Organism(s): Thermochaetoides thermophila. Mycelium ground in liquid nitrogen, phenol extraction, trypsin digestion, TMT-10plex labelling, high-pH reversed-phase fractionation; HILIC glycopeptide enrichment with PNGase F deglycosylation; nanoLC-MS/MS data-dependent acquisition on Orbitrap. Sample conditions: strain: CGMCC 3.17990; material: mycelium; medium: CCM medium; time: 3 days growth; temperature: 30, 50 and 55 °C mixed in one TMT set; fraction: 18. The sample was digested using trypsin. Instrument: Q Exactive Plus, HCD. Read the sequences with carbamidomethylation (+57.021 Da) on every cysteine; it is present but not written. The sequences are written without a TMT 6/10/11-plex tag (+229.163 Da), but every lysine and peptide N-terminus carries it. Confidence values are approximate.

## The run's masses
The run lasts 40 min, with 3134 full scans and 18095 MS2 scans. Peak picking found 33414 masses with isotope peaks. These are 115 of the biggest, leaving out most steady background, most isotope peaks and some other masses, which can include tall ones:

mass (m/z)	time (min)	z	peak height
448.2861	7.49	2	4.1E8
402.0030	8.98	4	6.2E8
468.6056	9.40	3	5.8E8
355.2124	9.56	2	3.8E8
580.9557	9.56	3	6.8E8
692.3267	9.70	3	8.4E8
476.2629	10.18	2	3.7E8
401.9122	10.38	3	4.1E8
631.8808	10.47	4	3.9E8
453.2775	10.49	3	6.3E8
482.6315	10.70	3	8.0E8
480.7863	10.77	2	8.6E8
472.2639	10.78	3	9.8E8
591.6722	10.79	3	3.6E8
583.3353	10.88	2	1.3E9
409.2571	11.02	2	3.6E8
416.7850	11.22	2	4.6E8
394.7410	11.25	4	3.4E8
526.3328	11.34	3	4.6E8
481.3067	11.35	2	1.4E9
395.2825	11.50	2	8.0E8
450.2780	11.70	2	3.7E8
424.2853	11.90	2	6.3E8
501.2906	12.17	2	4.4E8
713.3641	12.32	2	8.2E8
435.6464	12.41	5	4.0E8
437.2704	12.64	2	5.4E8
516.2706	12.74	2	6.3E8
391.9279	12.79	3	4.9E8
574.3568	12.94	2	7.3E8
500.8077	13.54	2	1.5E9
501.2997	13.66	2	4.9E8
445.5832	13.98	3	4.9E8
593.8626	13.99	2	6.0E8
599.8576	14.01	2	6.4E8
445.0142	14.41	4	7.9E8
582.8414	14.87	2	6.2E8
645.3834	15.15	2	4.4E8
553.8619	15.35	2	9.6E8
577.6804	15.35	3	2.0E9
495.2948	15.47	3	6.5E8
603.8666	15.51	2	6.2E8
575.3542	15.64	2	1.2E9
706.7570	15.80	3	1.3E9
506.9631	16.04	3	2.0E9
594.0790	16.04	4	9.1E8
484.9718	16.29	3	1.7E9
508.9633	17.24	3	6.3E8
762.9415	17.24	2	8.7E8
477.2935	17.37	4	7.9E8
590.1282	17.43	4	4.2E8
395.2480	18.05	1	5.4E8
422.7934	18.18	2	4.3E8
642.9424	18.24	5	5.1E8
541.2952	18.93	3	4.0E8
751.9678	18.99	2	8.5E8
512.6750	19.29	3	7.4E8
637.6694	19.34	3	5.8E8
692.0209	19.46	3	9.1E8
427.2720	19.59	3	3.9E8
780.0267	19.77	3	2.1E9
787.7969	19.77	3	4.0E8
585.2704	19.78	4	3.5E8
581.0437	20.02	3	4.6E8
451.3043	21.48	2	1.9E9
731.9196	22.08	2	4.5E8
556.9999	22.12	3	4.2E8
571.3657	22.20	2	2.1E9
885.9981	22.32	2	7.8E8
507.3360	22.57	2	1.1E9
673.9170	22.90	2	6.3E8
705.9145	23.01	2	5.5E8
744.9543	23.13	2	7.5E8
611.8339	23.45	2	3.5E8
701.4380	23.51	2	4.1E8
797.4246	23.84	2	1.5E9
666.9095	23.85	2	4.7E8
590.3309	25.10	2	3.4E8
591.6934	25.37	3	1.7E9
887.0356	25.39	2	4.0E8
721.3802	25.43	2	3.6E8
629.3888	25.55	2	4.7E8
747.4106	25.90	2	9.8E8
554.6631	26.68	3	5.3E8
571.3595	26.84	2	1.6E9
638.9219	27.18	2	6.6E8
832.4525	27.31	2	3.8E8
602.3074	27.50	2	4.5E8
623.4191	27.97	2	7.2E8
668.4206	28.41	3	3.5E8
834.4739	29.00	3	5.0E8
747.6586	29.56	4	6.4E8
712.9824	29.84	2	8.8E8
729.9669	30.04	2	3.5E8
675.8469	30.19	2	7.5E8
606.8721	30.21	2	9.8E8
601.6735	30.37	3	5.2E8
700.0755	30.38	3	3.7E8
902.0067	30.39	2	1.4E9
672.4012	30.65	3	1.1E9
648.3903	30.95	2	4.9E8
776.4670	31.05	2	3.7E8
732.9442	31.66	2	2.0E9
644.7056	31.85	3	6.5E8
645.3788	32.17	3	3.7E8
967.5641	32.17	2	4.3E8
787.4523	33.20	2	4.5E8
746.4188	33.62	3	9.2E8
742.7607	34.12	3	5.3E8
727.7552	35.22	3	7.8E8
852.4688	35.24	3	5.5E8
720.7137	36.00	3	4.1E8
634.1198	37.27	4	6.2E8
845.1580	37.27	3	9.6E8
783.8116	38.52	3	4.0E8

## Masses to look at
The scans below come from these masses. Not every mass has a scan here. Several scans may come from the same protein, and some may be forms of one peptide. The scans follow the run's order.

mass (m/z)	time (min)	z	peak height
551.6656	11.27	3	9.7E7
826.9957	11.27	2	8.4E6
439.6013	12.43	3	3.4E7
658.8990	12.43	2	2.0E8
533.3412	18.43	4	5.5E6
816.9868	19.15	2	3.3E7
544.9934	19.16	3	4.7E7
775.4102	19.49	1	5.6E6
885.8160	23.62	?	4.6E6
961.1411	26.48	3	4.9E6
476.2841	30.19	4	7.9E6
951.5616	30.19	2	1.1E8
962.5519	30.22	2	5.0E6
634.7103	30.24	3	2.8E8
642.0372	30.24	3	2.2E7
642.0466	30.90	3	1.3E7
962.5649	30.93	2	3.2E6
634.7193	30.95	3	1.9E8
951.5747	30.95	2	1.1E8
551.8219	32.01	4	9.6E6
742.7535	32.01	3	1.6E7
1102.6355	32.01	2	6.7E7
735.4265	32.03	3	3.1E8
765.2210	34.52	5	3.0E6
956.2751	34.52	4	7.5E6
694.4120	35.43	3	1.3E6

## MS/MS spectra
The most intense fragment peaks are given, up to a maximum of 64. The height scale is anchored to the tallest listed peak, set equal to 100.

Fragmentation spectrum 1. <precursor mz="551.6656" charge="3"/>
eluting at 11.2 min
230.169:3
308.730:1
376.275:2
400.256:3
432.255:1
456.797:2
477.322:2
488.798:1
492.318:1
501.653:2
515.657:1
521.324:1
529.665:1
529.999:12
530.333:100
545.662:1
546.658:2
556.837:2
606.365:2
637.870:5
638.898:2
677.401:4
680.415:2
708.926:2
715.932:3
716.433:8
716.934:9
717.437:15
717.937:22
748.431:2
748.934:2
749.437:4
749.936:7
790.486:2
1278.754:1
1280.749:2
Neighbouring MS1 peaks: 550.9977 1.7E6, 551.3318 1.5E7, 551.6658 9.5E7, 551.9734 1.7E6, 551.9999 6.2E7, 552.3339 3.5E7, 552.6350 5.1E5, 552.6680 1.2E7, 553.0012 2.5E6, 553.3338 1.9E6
Best match: M(+15.99)KEIAETK - 90%
Protein: Ribosome-associated molecular chaperone SSB1 (SSB1, G0SCU5, Chaetomium thermophilum)
Identified fragments: intact tag = 230.169, y(1) = 376.275, b(3)^2 = 432.255, y(2) = 477.322, b(4)^2 = 488.798, precursor-CH4SO^3 = 530.333, precursor-H2O^3 = 545.662, y(3) = 606.365, y(7)^2 = 638.898, y(4) = 677.401, b(2)-NH3 = 717.437, y(5) = 790.486

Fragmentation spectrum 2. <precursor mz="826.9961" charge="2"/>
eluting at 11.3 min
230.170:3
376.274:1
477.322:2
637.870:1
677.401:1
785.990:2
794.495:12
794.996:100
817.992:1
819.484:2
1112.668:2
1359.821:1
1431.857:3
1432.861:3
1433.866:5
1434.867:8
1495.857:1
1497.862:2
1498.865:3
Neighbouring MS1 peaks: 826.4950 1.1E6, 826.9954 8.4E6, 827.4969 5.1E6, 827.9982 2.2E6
The same neutral mass as scan 1, in a different charge state and at about the same time. Shared peaks include scan 1's y(1), y(2) and y(4).
Best match: M(+15.99)KEIAETK - 90%
Protein: Ribosome-associated molecular chaperone SSB1 (SSB1, G0SCU5, Chaetomium thermophilum)
Identified fragments: intact tag = 230.170, y(1) = 376.274, y(2) = 477.322, y(4) = 677.401, precursor-CH4SO^2 = 794.996, precursor-H2O^2 = 817.992, b(6)-CH4SO = 1112.668

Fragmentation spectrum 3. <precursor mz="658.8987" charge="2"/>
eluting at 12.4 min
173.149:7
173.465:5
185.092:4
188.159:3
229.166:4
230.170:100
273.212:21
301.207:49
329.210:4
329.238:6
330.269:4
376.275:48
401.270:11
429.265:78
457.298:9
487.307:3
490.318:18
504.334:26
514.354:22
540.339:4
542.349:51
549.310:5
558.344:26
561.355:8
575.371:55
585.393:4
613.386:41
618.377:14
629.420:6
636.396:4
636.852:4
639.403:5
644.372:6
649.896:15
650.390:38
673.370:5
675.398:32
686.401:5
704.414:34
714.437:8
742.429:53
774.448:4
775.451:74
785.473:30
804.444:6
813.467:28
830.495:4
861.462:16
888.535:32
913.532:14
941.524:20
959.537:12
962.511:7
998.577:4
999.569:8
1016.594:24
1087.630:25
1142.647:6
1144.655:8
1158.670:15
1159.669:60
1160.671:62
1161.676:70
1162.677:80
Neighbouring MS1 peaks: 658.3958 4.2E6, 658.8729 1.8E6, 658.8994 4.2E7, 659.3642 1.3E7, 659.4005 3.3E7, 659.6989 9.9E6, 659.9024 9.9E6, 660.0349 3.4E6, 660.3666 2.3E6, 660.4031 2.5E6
Best match: AQIAEAQK - 99%
Protein: ATP synthase subunit delta, mitochondrial (CTHT_0024170, G0S5B0, Chaetomium thermophilum)
Identified fragments: intact tag = 230.170, a(1) = 273.212, b(1) = 301.207, y(1) = 376.275, a(2) = 401.270, b(2) = 429.265, y(2)-NH3 = 487.307, y(2) = 504.334, a(3) = 514.354, b(3) = 542.349, y(3)-NH3 = 558.344, y(3) = 575.371, a(4) = 585.393, b(4) = 613.386, precursor-H2O^2 = 649.896, precursor-NH3^2 = 650.390, y(4)-H2O = 686.401, y(4) = 704.414, a(5) = 714.437, b(5) = 742.429, y(5) = 775.451, a(6) = 785.473, b(6) = 813.467, y(6) = 888.535, a(7) = 913.532, b(7) = 941.524, y(7)-H2O = 998.577, y(7)-NH3 = 999.569, y(7) = 1016.594

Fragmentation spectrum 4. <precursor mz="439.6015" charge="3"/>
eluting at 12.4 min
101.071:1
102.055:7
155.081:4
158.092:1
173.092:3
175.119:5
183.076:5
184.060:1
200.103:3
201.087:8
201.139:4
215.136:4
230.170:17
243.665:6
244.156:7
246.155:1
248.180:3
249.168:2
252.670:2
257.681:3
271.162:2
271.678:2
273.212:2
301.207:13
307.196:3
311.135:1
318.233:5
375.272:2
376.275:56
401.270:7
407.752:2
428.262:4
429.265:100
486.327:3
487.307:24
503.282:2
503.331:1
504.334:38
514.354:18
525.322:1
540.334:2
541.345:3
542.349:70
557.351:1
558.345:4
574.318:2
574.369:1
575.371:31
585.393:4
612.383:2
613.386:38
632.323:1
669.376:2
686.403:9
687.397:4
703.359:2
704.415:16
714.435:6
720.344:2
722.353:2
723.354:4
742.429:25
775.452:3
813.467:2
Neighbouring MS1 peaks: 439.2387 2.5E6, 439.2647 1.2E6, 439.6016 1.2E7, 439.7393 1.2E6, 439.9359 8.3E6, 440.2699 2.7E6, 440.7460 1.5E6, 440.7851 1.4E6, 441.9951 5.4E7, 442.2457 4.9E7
The same neutral mass as scan 3, in a different charge state and at about the same time. Shared peaks include scan 3's b(4), b(5), b(6), y(1), y(2), y(3), y(4) and y(5).
Best match: AQIAEAQK - 99%
Protein: ATP synthase subunit delta, mitochondrial (CTHT_0024170, G0S5B0, Chaetomium thermophilum)
Identified fragments: imm(Q) = 101.071, imm(E) = 102.055, internal-AE-CO = 173.092, internal-AE-H2O = 183.076, internal-AQ = 200.103, internal-AE = 201.087, intact tag = 230.170, y(2)-NH3^2 = 244.156, y(2)^2 = 252.670, a(1) = 273.212, b(1) = 301.207, y(1) = 376.275, a(2) = 401.270, b(2) = 429.265, y(2)-H2O = 486.327, y(2)-NH3 = 487.307, y(2) = 504.334, a(3) = 514.354, b(3)-NH3 = 525.322, b(3) = 542.349, y(3)-NH3 = 558.345, y(3) = 575.371, a(4) = 585.393, b(4) = 613.386, y(4)-H2O = 686.403, y(4) = 704.415, a(5) = 714.435, b(5) = 742.429, y(5) = 775.452, b(6) = 813.467

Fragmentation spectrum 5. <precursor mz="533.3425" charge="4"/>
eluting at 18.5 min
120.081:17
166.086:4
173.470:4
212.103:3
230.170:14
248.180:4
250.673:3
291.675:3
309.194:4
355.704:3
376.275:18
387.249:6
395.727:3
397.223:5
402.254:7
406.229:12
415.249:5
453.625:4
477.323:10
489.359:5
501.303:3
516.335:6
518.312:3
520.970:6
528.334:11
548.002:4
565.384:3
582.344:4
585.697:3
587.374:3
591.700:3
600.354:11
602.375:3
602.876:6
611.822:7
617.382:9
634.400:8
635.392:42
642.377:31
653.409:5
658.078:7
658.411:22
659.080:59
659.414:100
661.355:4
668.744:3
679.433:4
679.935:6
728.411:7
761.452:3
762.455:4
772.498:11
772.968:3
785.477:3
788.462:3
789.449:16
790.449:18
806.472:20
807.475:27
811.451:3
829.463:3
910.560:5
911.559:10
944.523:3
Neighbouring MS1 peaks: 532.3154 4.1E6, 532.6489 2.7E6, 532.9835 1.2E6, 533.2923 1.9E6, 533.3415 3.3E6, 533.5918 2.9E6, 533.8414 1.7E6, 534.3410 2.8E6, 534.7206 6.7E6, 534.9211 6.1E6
Best match: KGEVEKPWLK - 90%
Protein: Hydrolase-like protein (CTHT_0010860, G0S0Q4, Chaetomium thermophilum)
Identified fragments: intact tag = 230.170, y(1) = 376.275, b(3)^2 = 387.249, b(6)^3 = 453.625, y(2) = 489.359, b(5)^2 = 501.303, b(8)^3 = 548.002, y(5)^2 = 565.384, b(9)^3 = 585.697, y(3)-NH3 = 658.411, y(7)^2 = 679.433, b(6)^2 = 679.935, y(4) = 772.498

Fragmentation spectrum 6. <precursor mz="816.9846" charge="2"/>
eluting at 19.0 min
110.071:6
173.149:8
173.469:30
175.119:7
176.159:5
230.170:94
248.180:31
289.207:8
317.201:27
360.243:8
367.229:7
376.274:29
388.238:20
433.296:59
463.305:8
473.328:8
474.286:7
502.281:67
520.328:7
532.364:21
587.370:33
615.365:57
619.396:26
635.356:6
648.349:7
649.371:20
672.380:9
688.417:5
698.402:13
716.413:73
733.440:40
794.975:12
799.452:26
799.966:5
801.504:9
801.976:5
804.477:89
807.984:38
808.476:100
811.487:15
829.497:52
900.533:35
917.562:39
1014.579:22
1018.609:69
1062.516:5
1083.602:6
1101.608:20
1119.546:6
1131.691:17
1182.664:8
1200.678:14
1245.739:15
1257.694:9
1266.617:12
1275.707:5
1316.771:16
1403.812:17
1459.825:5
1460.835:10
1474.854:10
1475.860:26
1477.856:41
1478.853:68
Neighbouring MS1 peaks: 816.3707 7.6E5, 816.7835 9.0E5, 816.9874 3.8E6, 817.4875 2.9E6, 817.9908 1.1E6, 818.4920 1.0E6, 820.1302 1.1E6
Best match: SANITIANSVGK - 99%
Protein: Ribosome-associated molecular chaperone SSB1 (SSB1, G0SCU5, Chaetomium thermophilum)
Identified fragments: intact tag = 230.170, a(1) = 289.207, b(1) = 317.201, a(2) = 360.243, y(1) = 376.274, b(2) = 388.238, y(2) = 433.296, a(3) = 474.286, b(3) = 502.281, y(3) = 532.364, a(4) = 587.370, b(4) = 615.365, y(4) = 619.396, a(5) = 688.417, b(5)-H2O = 698.402, b(5) = 716.413, y(5) = 733.440, a(6) = 801.504, y(6) = 804.477, precursor-H2O^2 = 807.984, precursor-NH3^2 = 808.476, b(6)-H2O = 811.487, b(6) = 829.497, b(7) = 900.533, y(7) = 917.562, b(8) = 1014.579, y(8) = 1018.609, b(9)-H2O = 1083.602, b(9) = 1101.608, y(9) = 1131.691, b(10)-H2O = 1182.664, b(10) = 1200.678, y(10) = 1245.739, b(11) = 1257.694, y(11) = 1316.771

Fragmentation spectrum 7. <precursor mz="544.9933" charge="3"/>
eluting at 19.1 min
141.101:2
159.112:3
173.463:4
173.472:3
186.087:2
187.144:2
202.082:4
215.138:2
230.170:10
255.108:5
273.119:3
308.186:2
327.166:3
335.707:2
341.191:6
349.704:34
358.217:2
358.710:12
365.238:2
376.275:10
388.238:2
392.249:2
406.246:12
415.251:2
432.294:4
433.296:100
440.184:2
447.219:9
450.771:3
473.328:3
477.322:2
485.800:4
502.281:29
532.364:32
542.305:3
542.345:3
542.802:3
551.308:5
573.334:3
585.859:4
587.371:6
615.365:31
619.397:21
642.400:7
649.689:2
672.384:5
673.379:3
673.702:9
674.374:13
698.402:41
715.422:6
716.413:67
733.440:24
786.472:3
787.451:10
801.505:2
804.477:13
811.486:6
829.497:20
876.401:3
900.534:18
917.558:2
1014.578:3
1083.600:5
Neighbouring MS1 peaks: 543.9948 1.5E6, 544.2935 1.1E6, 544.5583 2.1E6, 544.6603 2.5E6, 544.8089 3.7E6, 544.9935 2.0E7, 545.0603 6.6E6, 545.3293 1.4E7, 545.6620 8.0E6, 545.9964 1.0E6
The same neutral mass as scan 6, in a different charge state and at about the same time. The peaks in common include scan 6's b(8), y(1), y(2), y(3), y(4), y(5), y(6) and y(7).
Best match: SANITIANSVGK - 99%
Protein: Ribosome-associated molecular chaperone SSB1 (SSB1, G0SCU5, Chaetomium thermophilum)
Identified fragments: internal-AN = 186.087, internal-IT-CO = 187.144, internal-NS = 202.082, internal-IT = 215.138, intact tag = 230.170, internal-ANS-H2O = 255.108, internal-ANS = 273.119, y(5)-H2O^2 = 358.217, y(5)-NH3^2 = 358.710, y(1) = 376.275, b(2) = 388.238, y(2) = 433.296, y(7)-NH3^2 = 450.771, b(3) = 502.281, y(3) = 532.364, a(4) = 587.371, b(4) = 615.365, y(4) = 619.397, b(5)-H2O = 698.402, y(5)-H2O = 715.422, b(5) = 716.413, y(5) = 733.440, y(6)-H2O = 786.472, y(6)-NH3 = 787.451, a(6) = 801.505, y(6) = 804.477, b(6)-H2O = 811.486, b(6) = 829.497, b(7) = 900.534, y(7) = 917.558, b(8) = 1014.578, b(9)-H2O = 1083.600

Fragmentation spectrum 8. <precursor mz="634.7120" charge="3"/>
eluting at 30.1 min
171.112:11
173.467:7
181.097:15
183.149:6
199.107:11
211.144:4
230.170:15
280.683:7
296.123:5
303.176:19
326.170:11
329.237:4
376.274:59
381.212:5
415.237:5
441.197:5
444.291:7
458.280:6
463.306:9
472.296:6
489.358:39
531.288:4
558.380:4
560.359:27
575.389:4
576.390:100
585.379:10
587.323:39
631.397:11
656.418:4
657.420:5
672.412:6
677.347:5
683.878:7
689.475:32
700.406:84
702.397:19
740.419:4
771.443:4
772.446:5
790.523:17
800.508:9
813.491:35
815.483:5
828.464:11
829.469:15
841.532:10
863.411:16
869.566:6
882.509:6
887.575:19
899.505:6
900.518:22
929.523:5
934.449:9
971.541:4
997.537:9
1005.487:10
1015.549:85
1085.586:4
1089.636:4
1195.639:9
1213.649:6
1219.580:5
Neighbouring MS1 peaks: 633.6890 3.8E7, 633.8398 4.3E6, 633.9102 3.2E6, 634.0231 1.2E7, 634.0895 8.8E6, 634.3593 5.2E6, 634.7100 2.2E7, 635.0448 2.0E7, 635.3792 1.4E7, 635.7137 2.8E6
Best match: VEEIISDPTLSLK - 99%
Protein: Ribosome-associated molecular chaperone SSB1 (SSB1, G0SCU5, Chaetomium thermophilum)
Identified fragments: internal-PT-CO = 171.112, internal-PT-H2O = 181.097, internal-PT = 199.107, intact tag = 230.170, b(1) = 329.237, y(1) = 376.274, y(6)^2 = 444.291, b(2) = 458.280, y(2) = 489.358, y(3)-H2O = 558.380, y(3) = 576.390, b(3) = 587.323, a(4) = 672.412, y(4) = 689.475, b(4) = 700.406, y(5) = 790.523, b(5) = 813.491, y(6)-H2O = 869.566, b(6)-H2O = 882.509, y(6) = 887.575, b(6) = 900.518, b(7)-H2O = 997.537, b(7) = 1015.549, y(8) = 1089.636, b(9)-H2O = 1195.639, b(9) = 1213.649
Looks chimeric with: ICSSADAAVDPIDFPIAPSK, charge 4, m/z 633.84; its peaks: y(2) = 463.306, y(3) = 560.359, y(4) = 631.397, b(4) = 677.347, y(6) = 841.532, b(6) = 863.411, b(7) = 934.449, b(8) = 1005.487, b(10) = 1219.580

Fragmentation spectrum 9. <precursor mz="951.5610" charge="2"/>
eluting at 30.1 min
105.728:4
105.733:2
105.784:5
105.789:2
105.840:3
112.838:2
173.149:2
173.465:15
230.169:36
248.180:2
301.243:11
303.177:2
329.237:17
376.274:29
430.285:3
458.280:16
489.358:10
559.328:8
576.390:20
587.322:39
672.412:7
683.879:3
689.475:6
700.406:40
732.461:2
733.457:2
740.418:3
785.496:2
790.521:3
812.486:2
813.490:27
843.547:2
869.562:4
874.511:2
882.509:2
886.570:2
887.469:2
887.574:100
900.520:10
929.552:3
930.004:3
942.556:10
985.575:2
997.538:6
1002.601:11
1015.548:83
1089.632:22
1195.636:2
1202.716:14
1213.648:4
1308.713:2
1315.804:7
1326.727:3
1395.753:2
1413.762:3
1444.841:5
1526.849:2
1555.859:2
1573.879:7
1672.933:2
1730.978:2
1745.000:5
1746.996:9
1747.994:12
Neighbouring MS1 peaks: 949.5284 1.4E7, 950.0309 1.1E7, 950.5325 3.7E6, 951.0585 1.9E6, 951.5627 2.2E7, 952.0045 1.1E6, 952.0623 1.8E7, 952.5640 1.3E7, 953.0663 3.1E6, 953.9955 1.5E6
Same neutral mass as scan 8, in a different charge state and at about the same time. Shared peaks include scan 8's b(9), y(1), y(2), y(3), y(4), y(5), y(6) and y(8).
Best match: VEEIISDPTLSLK - 99%
Protein: Ribosome-associated molecular chaperone SSB1 (SSB1, G0SCU5, Chaetomium thermophilum)
Identified fragments: intact tag = 230.169, a(1) = 301.243, b(1) = 329.237, y(1) = 376.274, a(2) = 430.285, b(2) = 458.280, y(2) = 489.358, a(3) = 559.328, y(3) = 576.390, b(3) = 587.322, a(4) = 672.412, y(4) = 689.475, b(4) = 700.406, a(5) = 785.496, y(5) = 790.521, b(5) = 813.490, y(6)-H2O = 869.562, b(6)-H2O = 882.509, y(6) = 887.574, b(6) = 900.520, precursor-H2O^2 = 942.556, y(7)-NH3 = 985.575, b(7)-H2O = 997.538, y(7) = 1002.601, b(7) = 1015.548, y(8) = 1089.632, b(9)-H2O = 1195.636, y(9) = 1202.716, b(9) = 1213.648, b(10)-H2O = 1308.713, y(10) = 1315.804, b(10) = 1326.727, b(11)-H2O = 1395.753, b(11) = 1413.762, y(11) = 1444.841, b(12) = 1526.849, y(12)-H2O = 1555.859, y(12) = 1573.879

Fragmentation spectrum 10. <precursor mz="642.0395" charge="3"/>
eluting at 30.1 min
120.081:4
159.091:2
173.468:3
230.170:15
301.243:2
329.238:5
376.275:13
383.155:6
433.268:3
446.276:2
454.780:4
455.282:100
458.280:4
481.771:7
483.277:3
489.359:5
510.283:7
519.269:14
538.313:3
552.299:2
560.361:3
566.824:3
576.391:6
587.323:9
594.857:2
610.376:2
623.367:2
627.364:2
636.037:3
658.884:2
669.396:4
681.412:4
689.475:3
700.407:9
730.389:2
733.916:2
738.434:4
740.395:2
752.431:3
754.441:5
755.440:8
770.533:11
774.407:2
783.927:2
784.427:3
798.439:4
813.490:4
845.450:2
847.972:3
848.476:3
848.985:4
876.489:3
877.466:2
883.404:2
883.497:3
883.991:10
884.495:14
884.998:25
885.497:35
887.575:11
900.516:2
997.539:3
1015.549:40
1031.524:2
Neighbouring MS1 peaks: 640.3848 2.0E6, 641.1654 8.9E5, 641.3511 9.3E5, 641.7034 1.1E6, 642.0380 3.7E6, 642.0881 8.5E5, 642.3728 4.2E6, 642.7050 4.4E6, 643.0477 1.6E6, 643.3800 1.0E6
Compared with scan 8, this peptide measures about 21.98 Da heavier. The peaks in common include scan 8's b(4), b(5), b(6), y(1), y(2), y(3), y(4) and y(6).
Best match: VEEIISDPTLSLK with a sodium ion in place of a proton (+21.982 Da); the site is not settled - 90%
Protein: Ribosome-associated molecular chaperone SSB1 (SSB1, G0SCU5, Chaetomium thermophilum)
Identified fragments: intact tag = 230.170, a(1) = 301.243, b(1) = 329.238, y(1) = 376.275, b(2) = 458.280, y(2) = 489.359, y(3) = 576.391, b(3) = 587.323, precursor-H2O^3 = 636.037, y(10)^2 = 669.396, y(4) = 689.475, b(4) = 700.407, y(11)^2 = 733.916, y(12)^2 = 798.439, b(5) = 813.490, y(6) = 887.575, b(6) = 900.516

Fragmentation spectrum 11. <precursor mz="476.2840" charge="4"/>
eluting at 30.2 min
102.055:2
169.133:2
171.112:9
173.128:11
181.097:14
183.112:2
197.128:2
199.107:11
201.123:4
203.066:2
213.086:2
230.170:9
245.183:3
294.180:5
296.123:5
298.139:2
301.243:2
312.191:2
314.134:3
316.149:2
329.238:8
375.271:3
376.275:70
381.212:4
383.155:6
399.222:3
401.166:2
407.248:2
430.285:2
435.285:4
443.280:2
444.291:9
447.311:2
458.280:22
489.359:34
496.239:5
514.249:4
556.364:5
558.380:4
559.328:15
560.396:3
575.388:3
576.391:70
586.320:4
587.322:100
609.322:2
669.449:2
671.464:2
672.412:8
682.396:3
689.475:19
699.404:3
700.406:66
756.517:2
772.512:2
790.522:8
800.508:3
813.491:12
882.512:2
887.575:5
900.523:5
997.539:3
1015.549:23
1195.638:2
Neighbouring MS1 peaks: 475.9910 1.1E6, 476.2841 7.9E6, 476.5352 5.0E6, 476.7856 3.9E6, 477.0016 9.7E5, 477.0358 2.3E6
The same neutral mass as scan 9, at another charge and at about the same time. Shared peaks include that scan's b(6), b(7), y(1), y(2), y(3), y(4), y(5) and y(6).
Best match: VEEIISDPTLSLK - 99%
Protein: Ribosome-associated molecular chaperone SSB1 (SSB1, G0SCU5, Chaetomium thermophilum)
Identified fragments: imm(E) = 102.055, internal-PT-CO = 171.112, internal-IS-CO = 173.128, internal-PT-H2O = 181.097, internal-IS-H2O = 183.112, internal-PT = 199.107, internal-IS = 201.123, internal-SD = 203.066, internal-DP = 213.086, intact tag = 230.170, y(2)^2 = 245.183, internal-PTL-H2O = 294.180, internal-DPT-H2O = 296.123, internal-ISD-H2O = 298.139, a(1) = 301.243, internal-PTL = 312.191, internal-DPT = 314.134, internal-ISD = 316.149, b(1) = 329.238, y(1) = 376.275, internal-PTLS = 399.222, internal-SDPT = 401.166, a(2) = 430.285, y(6)-H2O^2 = 435.285, y(6)^2 = 444.291, b(2) = 458.280, y(2) = 489.359, y(3)-H2O = 558.380, a(3) = 559.328, y(3) = 576.391, b(3) = 587.322, y(4)-H2O = 671.464, a(4) = 672.412, b(4)-H2O = 682.396, y(4) = 689.475, b(4) = 700.406, y(5)-H2O = 772.512, y(5) = 790.522, b(5) = 813.491, b(6)-H2O = 882.512, y(6) = 887.575, b(6) = 900.523, b(7)-H2O = 997.539, b(7) = 1015.549, b(9)-H2O = 1195.638
Looks chimeric with: VNLIPVIAK, charge 3, m/z 475.66; its peaks: b(2) = 443.280, y(2) = 447.311, b(3) = 556.364, y(3) = 560.396, b(4) = 669.449, y(5) = 756.517

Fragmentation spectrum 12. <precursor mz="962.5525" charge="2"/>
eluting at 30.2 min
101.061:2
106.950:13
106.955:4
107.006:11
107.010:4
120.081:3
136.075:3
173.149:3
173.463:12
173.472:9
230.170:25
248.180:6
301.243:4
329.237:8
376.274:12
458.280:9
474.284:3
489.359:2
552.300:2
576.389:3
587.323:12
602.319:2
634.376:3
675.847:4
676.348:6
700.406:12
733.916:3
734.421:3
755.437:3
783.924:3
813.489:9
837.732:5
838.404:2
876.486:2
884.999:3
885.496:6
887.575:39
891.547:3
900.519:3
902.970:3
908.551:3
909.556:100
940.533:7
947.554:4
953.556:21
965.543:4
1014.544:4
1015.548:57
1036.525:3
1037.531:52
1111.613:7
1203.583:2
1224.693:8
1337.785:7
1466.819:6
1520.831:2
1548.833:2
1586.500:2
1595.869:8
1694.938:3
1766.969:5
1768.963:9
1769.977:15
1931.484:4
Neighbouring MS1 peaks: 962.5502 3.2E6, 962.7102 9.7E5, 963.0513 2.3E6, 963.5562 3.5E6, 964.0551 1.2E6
The same neutral mass as scan 10, in a different charge state and at about the same time. Recurring here: scan 10's b(4), b(5), b(6), y(1), y(2), y(3), y(6) and y(11)^2.
Best match: VEEIISDPTLSLK plus a sodium ion in place of a proton (+21.982 Da), site not determined - 90%
Protein: Ribosome-associated molecular chaperone SSB1 (SSB1, G0SCU5, Chaetomium thermophilum)
Identified fragments: intact tag = 230.170, a(1) = 301.243, b(1) = 329.237, y(1) = 376.274, b(2) = 458.280, y(2) = 489.359, y(3) = 576.389, b(3) = 587.323, b(4) = 700.406, y(11)^2 = 733.916, y(11)^2 isotope = 734.421, b(5) = 813.489, y(6) = 887.575, b(6) = 900.519, precursor-H2O^2 = 953.556, b(7) = 1037.531, y(8) = 1111.613, y(9) = 1224.693, y(10) = 1337.785, y(11) = 1466.819, a(12) = 1520.831, b(12) = 1548.833, y(12) = 1595.869

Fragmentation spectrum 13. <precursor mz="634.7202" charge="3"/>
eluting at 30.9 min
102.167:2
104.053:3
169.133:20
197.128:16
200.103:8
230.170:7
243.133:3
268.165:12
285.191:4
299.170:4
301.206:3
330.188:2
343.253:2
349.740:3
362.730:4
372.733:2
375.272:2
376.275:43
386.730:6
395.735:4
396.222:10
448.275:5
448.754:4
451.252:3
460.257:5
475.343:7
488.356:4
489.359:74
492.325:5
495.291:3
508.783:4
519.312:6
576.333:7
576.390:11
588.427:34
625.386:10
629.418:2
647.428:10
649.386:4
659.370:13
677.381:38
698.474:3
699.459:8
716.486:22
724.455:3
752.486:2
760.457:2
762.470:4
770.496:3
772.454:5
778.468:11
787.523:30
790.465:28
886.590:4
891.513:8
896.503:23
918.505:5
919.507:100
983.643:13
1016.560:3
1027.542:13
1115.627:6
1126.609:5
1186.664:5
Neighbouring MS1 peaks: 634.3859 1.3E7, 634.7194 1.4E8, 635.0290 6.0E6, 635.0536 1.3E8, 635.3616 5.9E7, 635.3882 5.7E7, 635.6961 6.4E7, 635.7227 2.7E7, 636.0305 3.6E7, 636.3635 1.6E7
Best match: AFAGTLEPVAQVLK - 99%
Protein: Ribosome-associated molecular chaperone SSB1 (SSB1, G0SCU5, Chaetomium thermophilum)
Identified fragments: internal-PV-CO = 169.133, internal-PV = 197.128, internal-AQ = 200.103, intact tag = 230.170, internal-LE = 243.133, internal-PVA = 268.165, internal-VAQ = 299.170, b(1) = 301.206, y(1) = 376.275, internal-PVAQ = 396.222, b(2) = 448.275, y(2) = 489.359, y(7)^2 = 492.325, internal-PVAQV = 495.291, b(3) = 519.312, b(4) = 576.333, y(3) = 588.427, a(5) = 649.386, b(5)-H2O = 659.370, b(5) = 677.381, y(4)-H2O = 698.474, y(4)-NH3 = 699.459, y(4) = 716.486, a(6) = 762.470, y(5)-NH3 = 770.496, b(6)-H2O = 772.454, y(5) = 787.523, b(6) = 790.465, y(6) = 886.590, a(7) = 891.513, b(7) = 919.507, y(7) = 983.643, b(8) = 1016.560, b(9) = 1115.627, b(10) = 1186.664
Looks chimeric with: LPAGGVGDMVMATVK, charge 3, m/z 635.36; its peaks: y(2) = 475.343, y(3) = 576.390, b(5) = 625.386, y(4) = 647.428, b(6) = 724.455, y(5) = 778.468, b(8) = 896.503, b(9) = 1027.542, b(10) = 1126.609

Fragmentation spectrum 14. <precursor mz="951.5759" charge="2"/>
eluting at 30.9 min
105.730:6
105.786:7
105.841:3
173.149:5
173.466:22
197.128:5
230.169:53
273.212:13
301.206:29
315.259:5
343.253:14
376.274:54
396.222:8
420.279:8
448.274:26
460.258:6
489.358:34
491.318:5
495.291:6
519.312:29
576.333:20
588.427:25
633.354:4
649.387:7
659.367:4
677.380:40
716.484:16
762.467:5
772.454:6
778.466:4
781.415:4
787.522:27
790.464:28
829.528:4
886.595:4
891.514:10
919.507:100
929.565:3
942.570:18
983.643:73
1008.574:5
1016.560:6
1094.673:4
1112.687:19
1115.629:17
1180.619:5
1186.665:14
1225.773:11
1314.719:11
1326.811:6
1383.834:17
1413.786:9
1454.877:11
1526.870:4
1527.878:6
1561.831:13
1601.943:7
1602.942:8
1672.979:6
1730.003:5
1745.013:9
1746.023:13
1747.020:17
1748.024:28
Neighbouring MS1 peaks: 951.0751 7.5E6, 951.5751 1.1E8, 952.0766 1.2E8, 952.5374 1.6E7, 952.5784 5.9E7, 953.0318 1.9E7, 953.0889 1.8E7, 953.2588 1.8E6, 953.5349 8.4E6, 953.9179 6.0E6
Same neutral mass as scan 13, in a different charge state and at about the same time. The peaks in common include scan 13's b(10), y(1), y(2), y(3), y(4), y(5), y(6) and y(7).
Best match: AFAGTLEPVAQVLK - 99%
Protein: Ribosome-associated molecular chaperone SSB1 (SSB1, G0SCU5, Chaetomium thermophilum)
Identified fragments: internal-PV = 197.128, intact tag = 230.169, a(1) = 273.212, b(1) = 301.206, y(1) = 376.274, internal-PVAQ = 396.222, a(2) = 420.279, b(2) = 448.274, y(2) = 489.358, a(3) = 491.318, internal-PVAQV = 495.291, b(3) = 519.312, b(4) = 576.333, y(3) = 588.427, a(5) = 649.387, b(5)-H2O = 659.367, b(5) = 677.380, y(4) = 716.484, a(6) = 762.467, b(6)-H2O = 772.454, y(5) = 787.522, b(6) = 790.464, y(6) = 886.595, a(7) = 891.514, b(7) = 919.507, precursor-H2O^2 = 942.570, y(7) = 983.643, b(8) = 1016.560, y(8)-H2O = 1094.673, y(8) = 1112.687, b(9) = 1115.629, b(10) = 1186.665, y(9) = 1225.773, b(11) = 1314.719, y(10) = 1326.811, y(11) = 1383.834, b(12) = 1413.786, y(12) = 1454.877, b(13) = 1526.870, b(13) isotope = 1527.878, y(13) = 1601.943, y(13) isotope = 1602.942
Looks chimeric with: LPAGGVGDMVMATVK, charge 2, m/z 952.54; its peaks: y(5) = 778.466, y(7) = 1008.574, y(9) = 1180.619, y(14) = 1561.831

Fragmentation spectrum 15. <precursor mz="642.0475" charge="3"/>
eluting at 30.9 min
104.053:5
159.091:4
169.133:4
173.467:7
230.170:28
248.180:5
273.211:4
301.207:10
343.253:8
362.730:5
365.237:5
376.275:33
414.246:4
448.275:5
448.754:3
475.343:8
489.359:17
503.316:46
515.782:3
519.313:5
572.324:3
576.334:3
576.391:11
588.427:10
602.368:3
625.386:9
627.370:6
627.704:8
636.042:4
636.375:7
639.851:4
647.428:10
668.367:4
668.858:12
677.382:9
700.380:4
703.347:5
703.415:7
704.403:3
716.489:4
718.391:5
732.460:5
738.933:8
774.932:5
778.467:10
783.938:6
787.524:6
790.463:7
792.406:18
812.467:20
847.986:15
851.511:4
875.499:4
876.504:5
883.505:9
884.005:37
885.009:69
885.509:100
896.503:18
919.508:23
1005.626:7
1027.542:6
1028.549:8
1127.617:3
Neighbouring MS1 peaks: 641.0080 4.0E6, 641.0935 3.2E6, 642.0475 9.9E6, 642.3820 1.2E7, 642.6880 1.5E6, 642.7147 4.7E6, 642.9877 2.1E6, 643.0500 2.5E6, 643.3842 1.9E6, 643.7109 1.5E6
Best match: unknown

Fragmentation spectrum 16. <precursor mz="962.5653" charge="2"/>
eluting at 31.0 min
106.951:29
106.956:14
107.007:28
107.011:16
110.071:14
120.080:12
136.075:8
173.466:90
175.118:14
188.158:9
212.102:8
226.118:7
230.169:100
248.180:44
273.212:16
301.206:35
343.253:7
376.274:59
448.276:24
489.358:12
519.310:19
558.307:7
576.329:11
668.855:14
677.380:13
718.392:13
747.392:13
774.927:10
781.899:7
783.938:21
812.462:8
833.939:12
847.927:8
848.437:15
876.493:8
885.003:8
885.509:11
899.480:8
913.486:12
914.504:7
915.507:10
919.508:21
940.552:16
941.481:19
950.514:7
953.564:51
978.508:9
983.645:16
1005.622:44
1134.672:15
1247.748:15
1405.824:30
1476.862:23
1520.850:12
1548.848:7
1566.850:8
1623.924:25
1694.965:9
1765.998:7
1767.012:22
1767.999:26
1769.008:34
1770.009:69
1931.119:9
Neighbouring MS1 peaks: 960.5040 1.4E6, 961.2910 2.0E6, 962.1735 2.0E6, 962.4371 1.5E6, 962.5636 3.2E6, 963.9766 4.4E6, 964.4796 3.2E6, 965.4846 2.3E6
Relative to scan 13, the neutral mass is about 21.98 Da heavier. Recurring here: scan 13's b(1), b(2), b(3), b(4), b(5), y(1), y(2) and y(7). Moved by the same mass: that scan's b(7) to 941.481.
Best match: AFAGTLEPVAQVLK with a sodium ion in place of a proton (+21.982 Da) (unlocalised) - 90%
Protein: Ribosome-associated molecular chaperone SSB1 (SSB1, G0SCU5, Chaetomium thermophilum)
Identified fragments: imm(F) = 120.080, intact tag = 230.169, a(1) = 273.212, b(1) = 301.206, y(1) = 376.274, b(2) = 448.276, y(2) = 489.358, b(3) = 519.310, b(4) = 576.329, b(5) = 677.380, y(13)^2 = 812.462, a(7) = 913.486, b(7) = 941.481, precursor-H2O^2 = 953.564, y(7) = 983.645, y(8) = 1134.672, y(9) = 1247.748, y(11) = 1405.824, y(12) = 1476.862, a(13) = 1520.850, b(13) = 1548.848, y(13) = 1623.924

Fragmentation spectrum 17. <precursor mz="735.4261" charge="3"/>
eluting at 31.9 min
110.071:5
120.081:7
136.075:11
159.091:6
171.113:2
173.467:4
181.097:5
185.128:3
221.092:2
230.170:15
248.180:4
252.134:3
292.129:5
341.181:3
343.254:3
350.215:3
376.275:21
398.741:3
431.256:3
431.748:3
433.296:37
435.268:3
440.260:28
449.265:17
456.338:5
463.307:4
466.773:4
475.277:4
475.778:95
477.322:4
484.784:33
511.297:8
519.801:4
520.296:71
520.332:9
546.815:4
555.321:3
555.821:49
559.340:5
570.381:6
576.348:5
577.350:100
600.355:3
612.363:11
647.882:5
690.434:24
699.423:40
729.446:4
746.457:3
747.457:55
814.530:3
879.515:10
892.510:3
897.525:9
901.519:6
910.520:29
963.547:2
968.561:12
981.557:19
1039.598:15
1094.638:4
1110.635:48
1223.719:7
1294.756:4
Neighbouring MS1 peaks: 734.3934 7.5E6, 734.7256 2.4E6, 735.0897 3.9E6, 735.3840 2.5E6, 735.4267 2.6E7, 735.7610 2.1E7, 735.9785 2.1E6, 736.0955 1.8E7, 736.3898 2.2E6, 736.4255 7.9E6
Best match: IINEPTAAAIAYGLGSGK - 99%
Protein: Ribosome-associated molecular chaperone SSB1 (SSB1, G0SCU5, Chaetomium thermophilum)
Identified fragments: imm(Y) = 136.075, internal-GL = 171.113, internal-AI = 185.128, internal-YG = 221.092, intact tag = 230.170, internal-AYG = 292.129, internal-PTAA = 341.181, b(1) = 343.254, y(1) = 376.275, y(2) = 433.296, b(2) = 456.338, y(3) = 520.332, y(4)-H2O = 559.340, b(3) = 570.381, y(4) = 577.350, y(5) = 690.434, b(4) = 699.423, y(6)-H2O = 729.446, y(6) = 747.457, b(6)-H2O = 879.515, y(7)-H2O = 892.510, b(6) = 897.525, y(7) = 910.520, y(8)-H2O = 963.547, b(7) = 968.561, y(8) = 981.557, b(8) = 1039.598, y(9) = 1094.638, b(9) = 1110.635, b(10) = 1223.719, b(11) = 1294.756

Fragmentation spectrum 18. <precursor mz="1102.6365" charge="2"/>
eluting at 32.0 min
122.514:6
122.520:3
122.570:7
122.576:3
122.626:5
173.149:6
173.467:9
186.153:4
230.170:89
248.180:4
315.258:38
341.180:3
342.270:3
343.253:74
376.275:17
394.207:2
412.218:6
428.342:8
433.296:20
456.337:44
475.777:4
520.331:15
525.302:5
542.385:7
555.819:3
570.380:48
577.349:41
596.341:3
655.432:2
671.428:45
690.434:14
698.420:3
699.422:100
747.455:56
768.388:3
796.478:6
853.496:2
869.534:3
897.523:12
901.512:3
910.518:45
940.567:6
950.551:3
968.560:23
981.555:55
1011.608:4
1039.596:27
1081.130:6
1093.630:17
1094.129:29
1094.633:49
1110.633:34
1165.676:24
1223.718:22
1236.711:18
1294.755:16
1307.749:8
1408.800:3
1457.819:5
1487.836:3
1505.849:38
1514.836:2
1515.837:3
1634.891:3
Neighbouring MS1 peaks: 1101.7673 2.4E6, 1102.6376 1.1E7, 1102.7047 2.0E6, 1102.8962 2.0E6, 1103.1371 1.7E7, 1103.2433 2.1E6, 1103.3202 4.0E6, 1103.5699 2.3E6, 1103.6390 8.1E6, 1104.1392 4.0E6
Same neutral mass as scan 17, at another charge and at about the same time. The peaks in common include that scan's y(2), y(3), y(4), y(5), y(6), y(7), y(8) and y(9).
Best match: IINEPTAAAIAYGLGSGK - 99%
Protein: Ribosome-associated molecular chaperone SSB1 (SSB1, G0SCU5, Chaetomium thermophilum)
Identified fragments: intact tag = 230.170, a(1) = 315.258, internal-PTAA = 341.180, b(1) = 343.253, y(1) = 376.275, internal-PTAAA = 412.218, a(2) = 428.342, y(2) = 433.296, b(2) = 456.337, y(3) = 520.331, internal-PTAAAI = 525.302, a(3) = 542.385, b(3) = 570.380, y(4) = 577.349, a(4) = 671.428, y(5) = 690.434, b(4) = 699.422, y(6) = 747.455, b(5) = 796.478, b(6) = 897.523, y(7) = 910.518, a(7) = 940.567, b(7)-H2O = 950.551, b(7) = 968.560, y(8) = 981.555, a(8) = 1011.608, b(8) = 1039.596, precursor-H2O^2 = 1093.630, precursor-NH3^2 = 1094.129, y(9) = 1094.633, b(9) = 1110.633, y(10) = 1165.676, b(10) = 1223.718, y(11) = 1236.711, b(11) = 1294.755, y(12) = 1307.749, y(13) = 1408.800, b(12) = 1457.819, y(14)-H2O = 1487.836, y(14) = 1505.849, b(13) = 1514.836, b(13) isotope = 1515.837, y(15) = 1634.891

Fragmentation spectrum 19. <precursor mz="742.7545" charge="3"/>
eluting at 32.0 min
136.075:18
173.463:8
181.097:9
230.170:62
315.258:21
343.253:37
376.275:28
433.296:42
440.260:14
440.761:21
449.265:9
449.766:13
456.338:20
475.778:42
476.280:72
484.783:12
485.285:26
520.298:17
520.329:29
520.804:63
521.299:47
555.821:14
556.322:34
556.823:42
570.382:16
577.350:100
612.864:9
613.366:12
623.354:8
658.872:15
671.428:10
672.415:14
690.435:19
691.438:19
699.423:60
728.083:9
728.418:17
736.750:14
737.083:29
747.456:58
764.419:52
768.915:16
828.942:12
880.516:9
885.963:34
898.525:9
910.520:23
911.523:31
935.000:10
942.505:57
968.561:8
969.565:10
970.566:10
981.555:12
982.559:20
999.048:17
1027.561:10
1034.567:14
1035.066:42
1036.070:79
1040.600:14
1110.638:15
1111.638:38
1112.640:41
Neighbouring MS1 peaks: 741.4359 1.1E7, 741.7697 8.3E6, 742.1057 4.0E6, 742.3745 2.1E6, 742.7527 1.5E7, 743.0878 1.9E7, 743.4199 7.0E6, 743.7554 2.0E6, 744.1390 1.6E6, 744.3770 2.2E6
Best match: unknown

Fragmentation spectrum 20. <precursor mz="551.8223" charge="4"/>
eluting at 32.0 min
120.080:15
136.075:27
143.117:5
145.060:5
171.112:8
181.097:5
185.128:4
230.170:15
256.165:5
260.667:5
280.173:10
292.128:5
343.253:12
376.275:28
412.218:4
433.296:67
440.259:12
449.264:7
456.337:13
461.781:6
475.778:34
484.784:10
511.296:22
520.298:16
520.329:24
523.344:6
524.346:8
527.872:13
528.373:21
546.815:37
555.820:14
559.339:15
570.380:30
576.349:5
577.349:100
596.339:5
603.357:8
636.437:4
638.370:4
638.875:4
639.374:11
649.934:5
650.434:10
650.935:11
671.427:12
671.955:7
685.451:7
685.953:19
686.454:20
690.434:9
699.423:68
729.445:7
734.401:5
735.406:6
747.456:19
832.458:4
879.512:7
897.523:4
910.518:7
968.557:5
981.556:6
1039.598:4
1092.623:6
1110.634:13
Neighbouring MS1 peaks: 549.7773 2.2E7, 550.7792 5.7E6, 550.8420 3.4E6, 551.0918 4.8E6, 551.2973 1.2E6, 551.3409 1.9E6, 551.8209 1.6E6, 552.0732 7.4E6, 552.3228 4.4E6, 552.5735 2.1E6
The same neutral mass as scan 18, at another charge and at about the same time. Shared peaks include scan 18's y(1), y(2), y(3), y(4), y(5), y(6), y(7) and y(8).
Best match: IINEPTAAAIAYGLGSGK - 99%
Protein: Ribosome-associated molecular chaperone SSB1 (SSB1, G0SCU5, Chaetomium thermophilum)
Identified fragments: imm(Y) = 136.075, internal-GL-CO = 143.117, internal-GS = 145.060, internal-GL = 171.112, internal-AI = 185.128, intact tag = 230.170, internal-AAI = 256.165, y(3)^2 = 260.667, y(4)-H2O^2 = 280.173, internal-AYG = 292.128, b(1) = 343.253, y(1) = 376.275, internal-PTAAA = 412.218, y(2) = 433.296, b(2) = 456.337, y(3) = 520.329, y(4)-H2O = 559.339, b(3) = 570.380, y(4) = 577.349, a(4) = 671.427, y(5) = 690.434, b(4) = 699.423, y(6)-H2O = 729.445, y(6) = 747.456, b(6)-H2O = 879.512, b(6) = 897.523, y(7) = 910.518, b(7) = 968.557, y(8) = 981.556, b(8) = 1039.598, b(9)-H2O = 1092.623, b(9) = 1110.634

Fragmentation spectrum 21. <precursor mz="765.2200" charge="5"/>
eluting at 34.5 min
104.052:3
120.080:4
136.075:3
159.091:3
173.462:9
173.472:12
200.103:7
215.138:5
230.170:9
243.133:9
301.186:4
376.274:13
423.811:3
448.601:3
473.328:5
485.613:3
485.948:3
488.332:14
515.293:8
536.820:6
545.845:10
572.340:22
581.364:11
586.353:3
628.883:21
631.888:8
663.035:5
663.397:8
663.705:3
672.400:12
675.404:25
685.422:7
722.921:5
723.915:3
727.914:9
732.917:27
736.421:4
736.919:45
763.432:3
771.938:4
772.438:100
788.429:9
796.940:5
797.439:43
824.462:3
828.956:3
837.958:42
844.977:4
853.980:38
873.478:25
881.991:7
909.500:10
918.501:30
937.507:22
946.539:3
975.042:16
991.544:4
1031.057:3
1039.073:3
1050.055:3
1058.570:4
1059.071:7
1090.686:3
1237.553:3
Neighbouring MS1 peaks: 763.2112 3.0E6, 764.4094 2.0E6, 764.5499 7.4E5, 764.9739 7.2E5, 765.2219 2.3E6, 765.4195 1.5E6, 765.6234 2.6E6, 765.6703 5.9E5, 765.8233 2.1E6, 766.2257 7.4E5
Best match: DKIEQALSEAMAQLEIEDSTADELKK - 99%
Protein: Ribosome-associated molecular chaperone SSB1 (SSB1, G0SCU5, Chaetomium thermophilum)
Identified fragments: imm(M) = 104.052, internal-QA = 200.103, internal-IE-CO = 215.138, intact tag = 230.170, internal-IE = 243.133, y(1) = 376.274, y(3)^2 = 423.811, y(4)^2 = 488.332, b(5)^2 = 536.820, y(5)^2 = 545.845, b(6)^2 = 572.340, y(6)^2 = 581.364, b(7)^2 = 628.883, y(7)^2 = 631.888, b(8)-H2O^2 = 663.397, b(8)^2 = 672.400, y(8)^2 = 675.404, b(2)-NH3 = 685.422, y(9)-H2O^2 = 723.915, b(9)-H2O^2 = 727.914, y(9)^2 = 732.917, b(9)^2 = 736.919, b(10)-H2O^2 = 763.432, b(10)^2 = 772.438, y(10)-H2O^2 = 788.429, y(10)^2 = 797.439, b(11)-H2O^2 = 828.956, b(11)^2 = 837.958, y(11)-H2O^2 = 844.977, y(11)^2 = 853.980, b(12)^2 = 873.478, y(12)-H2O^2 = 909.500, y(12)^2 = 918.501, b(13)^2 = 937.507, y(13)^2 = 975.042, y(14)^2 = 1039.073, b(15)-NH3^2 = 1050.055, b(15)^2 = 1058.570, b(15)^2 isotope = 1059.071, y(5) = 1090.686

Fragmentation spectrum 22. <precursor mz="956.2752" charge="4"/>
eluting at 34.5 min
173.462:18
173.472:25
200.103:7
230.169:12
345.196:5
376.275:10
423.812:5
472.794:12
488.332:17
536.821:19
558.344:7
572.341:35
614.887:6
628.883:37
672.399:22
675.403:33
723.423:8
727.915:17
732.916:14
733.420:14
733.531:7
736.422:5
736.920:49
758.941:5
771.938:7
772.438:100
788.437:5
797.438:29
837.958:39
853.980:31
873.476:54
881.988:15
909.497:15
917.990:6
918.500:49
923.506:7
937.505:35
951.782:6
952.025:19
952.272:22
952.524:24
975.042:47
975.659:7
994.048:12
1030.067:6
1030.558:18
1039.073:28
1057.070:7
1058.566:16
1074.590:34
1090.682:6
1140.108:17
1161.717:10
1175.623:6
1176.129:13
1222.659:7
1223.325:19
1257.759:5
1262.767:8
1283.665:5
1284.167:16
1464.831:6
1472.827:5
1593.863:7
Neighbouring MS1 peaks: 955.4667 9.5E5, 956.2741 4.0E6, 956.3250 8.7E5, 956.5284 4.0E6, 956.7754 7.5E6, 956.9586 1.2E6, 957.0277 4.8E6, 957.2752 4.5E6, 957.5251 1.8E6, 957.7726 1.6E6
The same neutral mass as scan 21, at another charge and at about the same time. The peaks in common include scan 21's y(5), y(8)^2, y(9)^2, y(10)^2, y(11)^2, y(12)^2, y(13)^2 and y(14)^2.
Best match: DKIEQALSEAMAQLEIEDSTADELKK - 99%
Protein: Ribosome-associated molecular chaperone SSB1 (SSB1, G0SCU5, Chaetomium thermophilum)
Identified fragments: internal-QA = 200.103, intact tag = 230.169, b(1) = 345.196, y(1) = 376.275, y(3)^2 = 423.812, b(4)^2 = 472.794, y(4)^2 = 488.332, b(5)^2 = 536.821, b(6)^2 = 572.341, b(7)^2 = 628.883, b(8)^2 = 672.399, y(8)^2 = 675.403, b(9)-H2O^2 = 727.915, y(9)^2 = 732.916, y(9)^2 isotope = 733.420, y(2) = 733.531, b(9)^2 = 736.920, b(10)^2 = 772.438, y(10)-H2O^2 = 788.437, y(10)^2 = 797.438, b(11)^2 = 837.958, y(11)^2 = 853.980, b(12)^2 = 873.476, y(12)-H2O^2 = 909.497, y(12)^2 = 918.500, b(13)^2 = 937.505, precursor-NH3^4 = 952.025, precursor-NH3^4 isotope = 952.272, precursor-NH3^4 2nd isotope = 952.524, y(13)^2 = 975.042, y(4) = 975.659, b(14)^2 = 994.048, y(14)-H2O^2 = 1030.067, y(14)-NH3^2 = 1030.558, y(14)^2 = 1039.073, b(15)^2 = 1058.566, y(15)^2 = 1074.590, y(5) = 1090.682, y(16)^2 = 1140.108, y(6) = 1161.717, y(17)^2 = 1175.623, y(17)^2 isotope = 1176.129, y(7) = 1262.767, y(19)^2 = 1283.665, y(19)^2 isotope = 1284.167, y(9) = 1464.831, b(9) = 1472.827, y(10) = 1593.863

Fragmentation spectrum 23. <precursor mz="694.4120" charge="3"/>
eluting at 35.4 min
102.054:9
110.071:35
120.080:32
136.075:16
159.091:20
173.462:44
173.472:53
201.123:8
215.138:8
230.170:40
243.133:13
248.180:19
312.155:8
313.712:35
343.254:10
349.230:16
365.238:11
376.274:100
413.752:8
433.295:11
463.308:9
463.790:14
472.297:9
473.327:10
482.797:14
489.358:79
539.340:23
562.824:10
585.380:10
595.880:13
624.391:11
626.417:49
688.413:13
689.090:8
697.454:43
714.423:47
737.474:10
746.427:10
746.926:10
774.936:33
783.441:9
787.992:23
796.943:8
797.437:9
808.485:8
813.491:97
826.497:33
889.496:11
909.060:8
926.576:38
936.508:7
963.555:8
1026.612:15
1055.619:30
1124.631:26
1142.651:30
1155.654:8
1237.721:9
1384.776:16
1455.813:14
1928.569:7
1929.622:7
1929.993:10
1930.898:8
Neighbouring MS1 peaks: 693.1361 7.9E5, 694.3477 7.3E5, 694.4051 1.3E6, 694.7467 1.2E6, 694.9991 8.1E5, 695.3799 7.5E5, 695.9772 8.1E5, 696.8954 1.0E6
Best match: IELEVLESLQ(+0.98)AHLK - 99%
Protein: ATP synthase subunit delta, mitochondrial (CTHT_0024170, G0S5B0, Chaetomium thermophilum)
Identified fragments: imm(E) = 102.054, imm(H) = 110.071, internal-SL = 201.123, internal-EL-CO = 215.138, intact tag = 230.170, internal-EL = 243.133, y(3)^2 = 313.712, b(1) = 343.254, y(4)^2 = 349.230, y(1) = 376.274, y(5)^2 = 413.752, b(2) = 472.297, y(2) = 489.358, b(3) = 585.380, y(3) = 626.417, precursor-H2O^3 = 688.413, y(4) = 697.454, b(4) = 714.423, b(12)^2 = 796.943, b(5) = 813.491, y(5) = 826.497, b(6) = 926.576, y(7) = 1026.612, b(7) = 1055.619, b(8)-H2O = 1124.631, b(8) = 1142.651, y(8) = 1155.654, b(9)-H2O = 1237.721, b(10) = 1384.776, b(11) = 1455.813

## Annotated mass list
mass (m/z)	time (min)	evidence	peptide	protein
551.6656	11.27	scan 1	M(+15.99)KEIAETK	SSB1
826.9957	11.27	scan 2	M(+15.99)KEIAETK	SSB1
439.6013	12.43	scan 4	AQIAEAQK	ATP synthase subunit delta, mitochondrial (G0S5B0)
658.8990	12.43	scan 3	AQIAEAQK	ATP synthase subunit delta, mitochondrial (G0S5B0)
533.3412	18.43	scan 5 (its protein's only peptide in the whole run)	KGEVEKPWLK	Hydrolase-like protein (G0S0Q4) (rests on one peptide)
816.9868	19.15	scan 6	SANITIANSVGK	SSB1
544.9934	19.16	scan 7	SANITIANSVGK	SSB1
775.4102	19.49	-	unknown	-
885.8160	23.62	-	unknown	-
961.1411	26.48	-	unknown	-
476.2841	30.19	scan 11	VEEIISDPTLSLK	SSB1
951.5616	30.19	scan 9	VEEIISDPTLSLK	SSB1
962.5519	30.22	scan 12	VEEIISDPTLSLK with a sodium ion in place of a proton (+21.982 Da); the site is not settled	SSB1
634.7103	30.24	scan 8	VEEIISDPTLSLK	SSB1
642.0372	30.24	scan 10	VEEIISDPTLSLK plus a sodium ion in place of a proton (+21.982 Da), site not determined	SSB1
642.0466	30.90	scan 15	unknown	-
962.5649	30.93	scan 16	AFAGTLEPVAQVLK + a sodium ion in place of a proton (+21.982 Da) (site open)	SSB1
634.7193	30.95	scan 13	AFAGTLEPVAQVLK	SSB1
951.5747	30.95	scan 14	AFAGTLEPVAQVLK	SSB1
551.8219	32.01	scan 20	IINEPTAAAIAYGLGSGK	SSB1
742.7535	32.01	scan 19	unknown	-
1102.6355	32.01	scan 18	IINEPTAAAIAYGLGSGK	SSB1
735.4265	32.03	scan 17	IINEPTAAAIAYGLGSGK	SSB1
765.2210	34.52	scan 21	DKIEQALSEAMAQLEIEDSTADELKK	SSB1
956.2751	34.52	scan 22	DKIEQALSEAMAQLEIEDSTADELKK	SSB1
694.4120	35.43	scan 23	IELEVLESLQ(+0.98)AHLK	ATP synthase subunit delta, mitochondrial (G0S5B0)

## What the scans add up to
- Scans 1, 2, 6, 7, 8, 9, 10, 11, 12, 13, 14, 16, 17, 18, 20, 21 and 22: 6 peptides of Ribosome-associated molecular chaperone SSB1 (SSB1, G0SCU5, Chaetomium thermophilum). These scans cover residues 130-137, 175-192, 313-326, 503-514, 554-566 and 573-598 of its 614 residues.
- Scans 3, 4 and 23: 2 peptides of ATP synthase subunit delta, mitochondrial (CTHT_0024170, G0S5B0, Chaetomium thermophilum). These scans cover residues 129-136 and 152-165 of its 165 residues.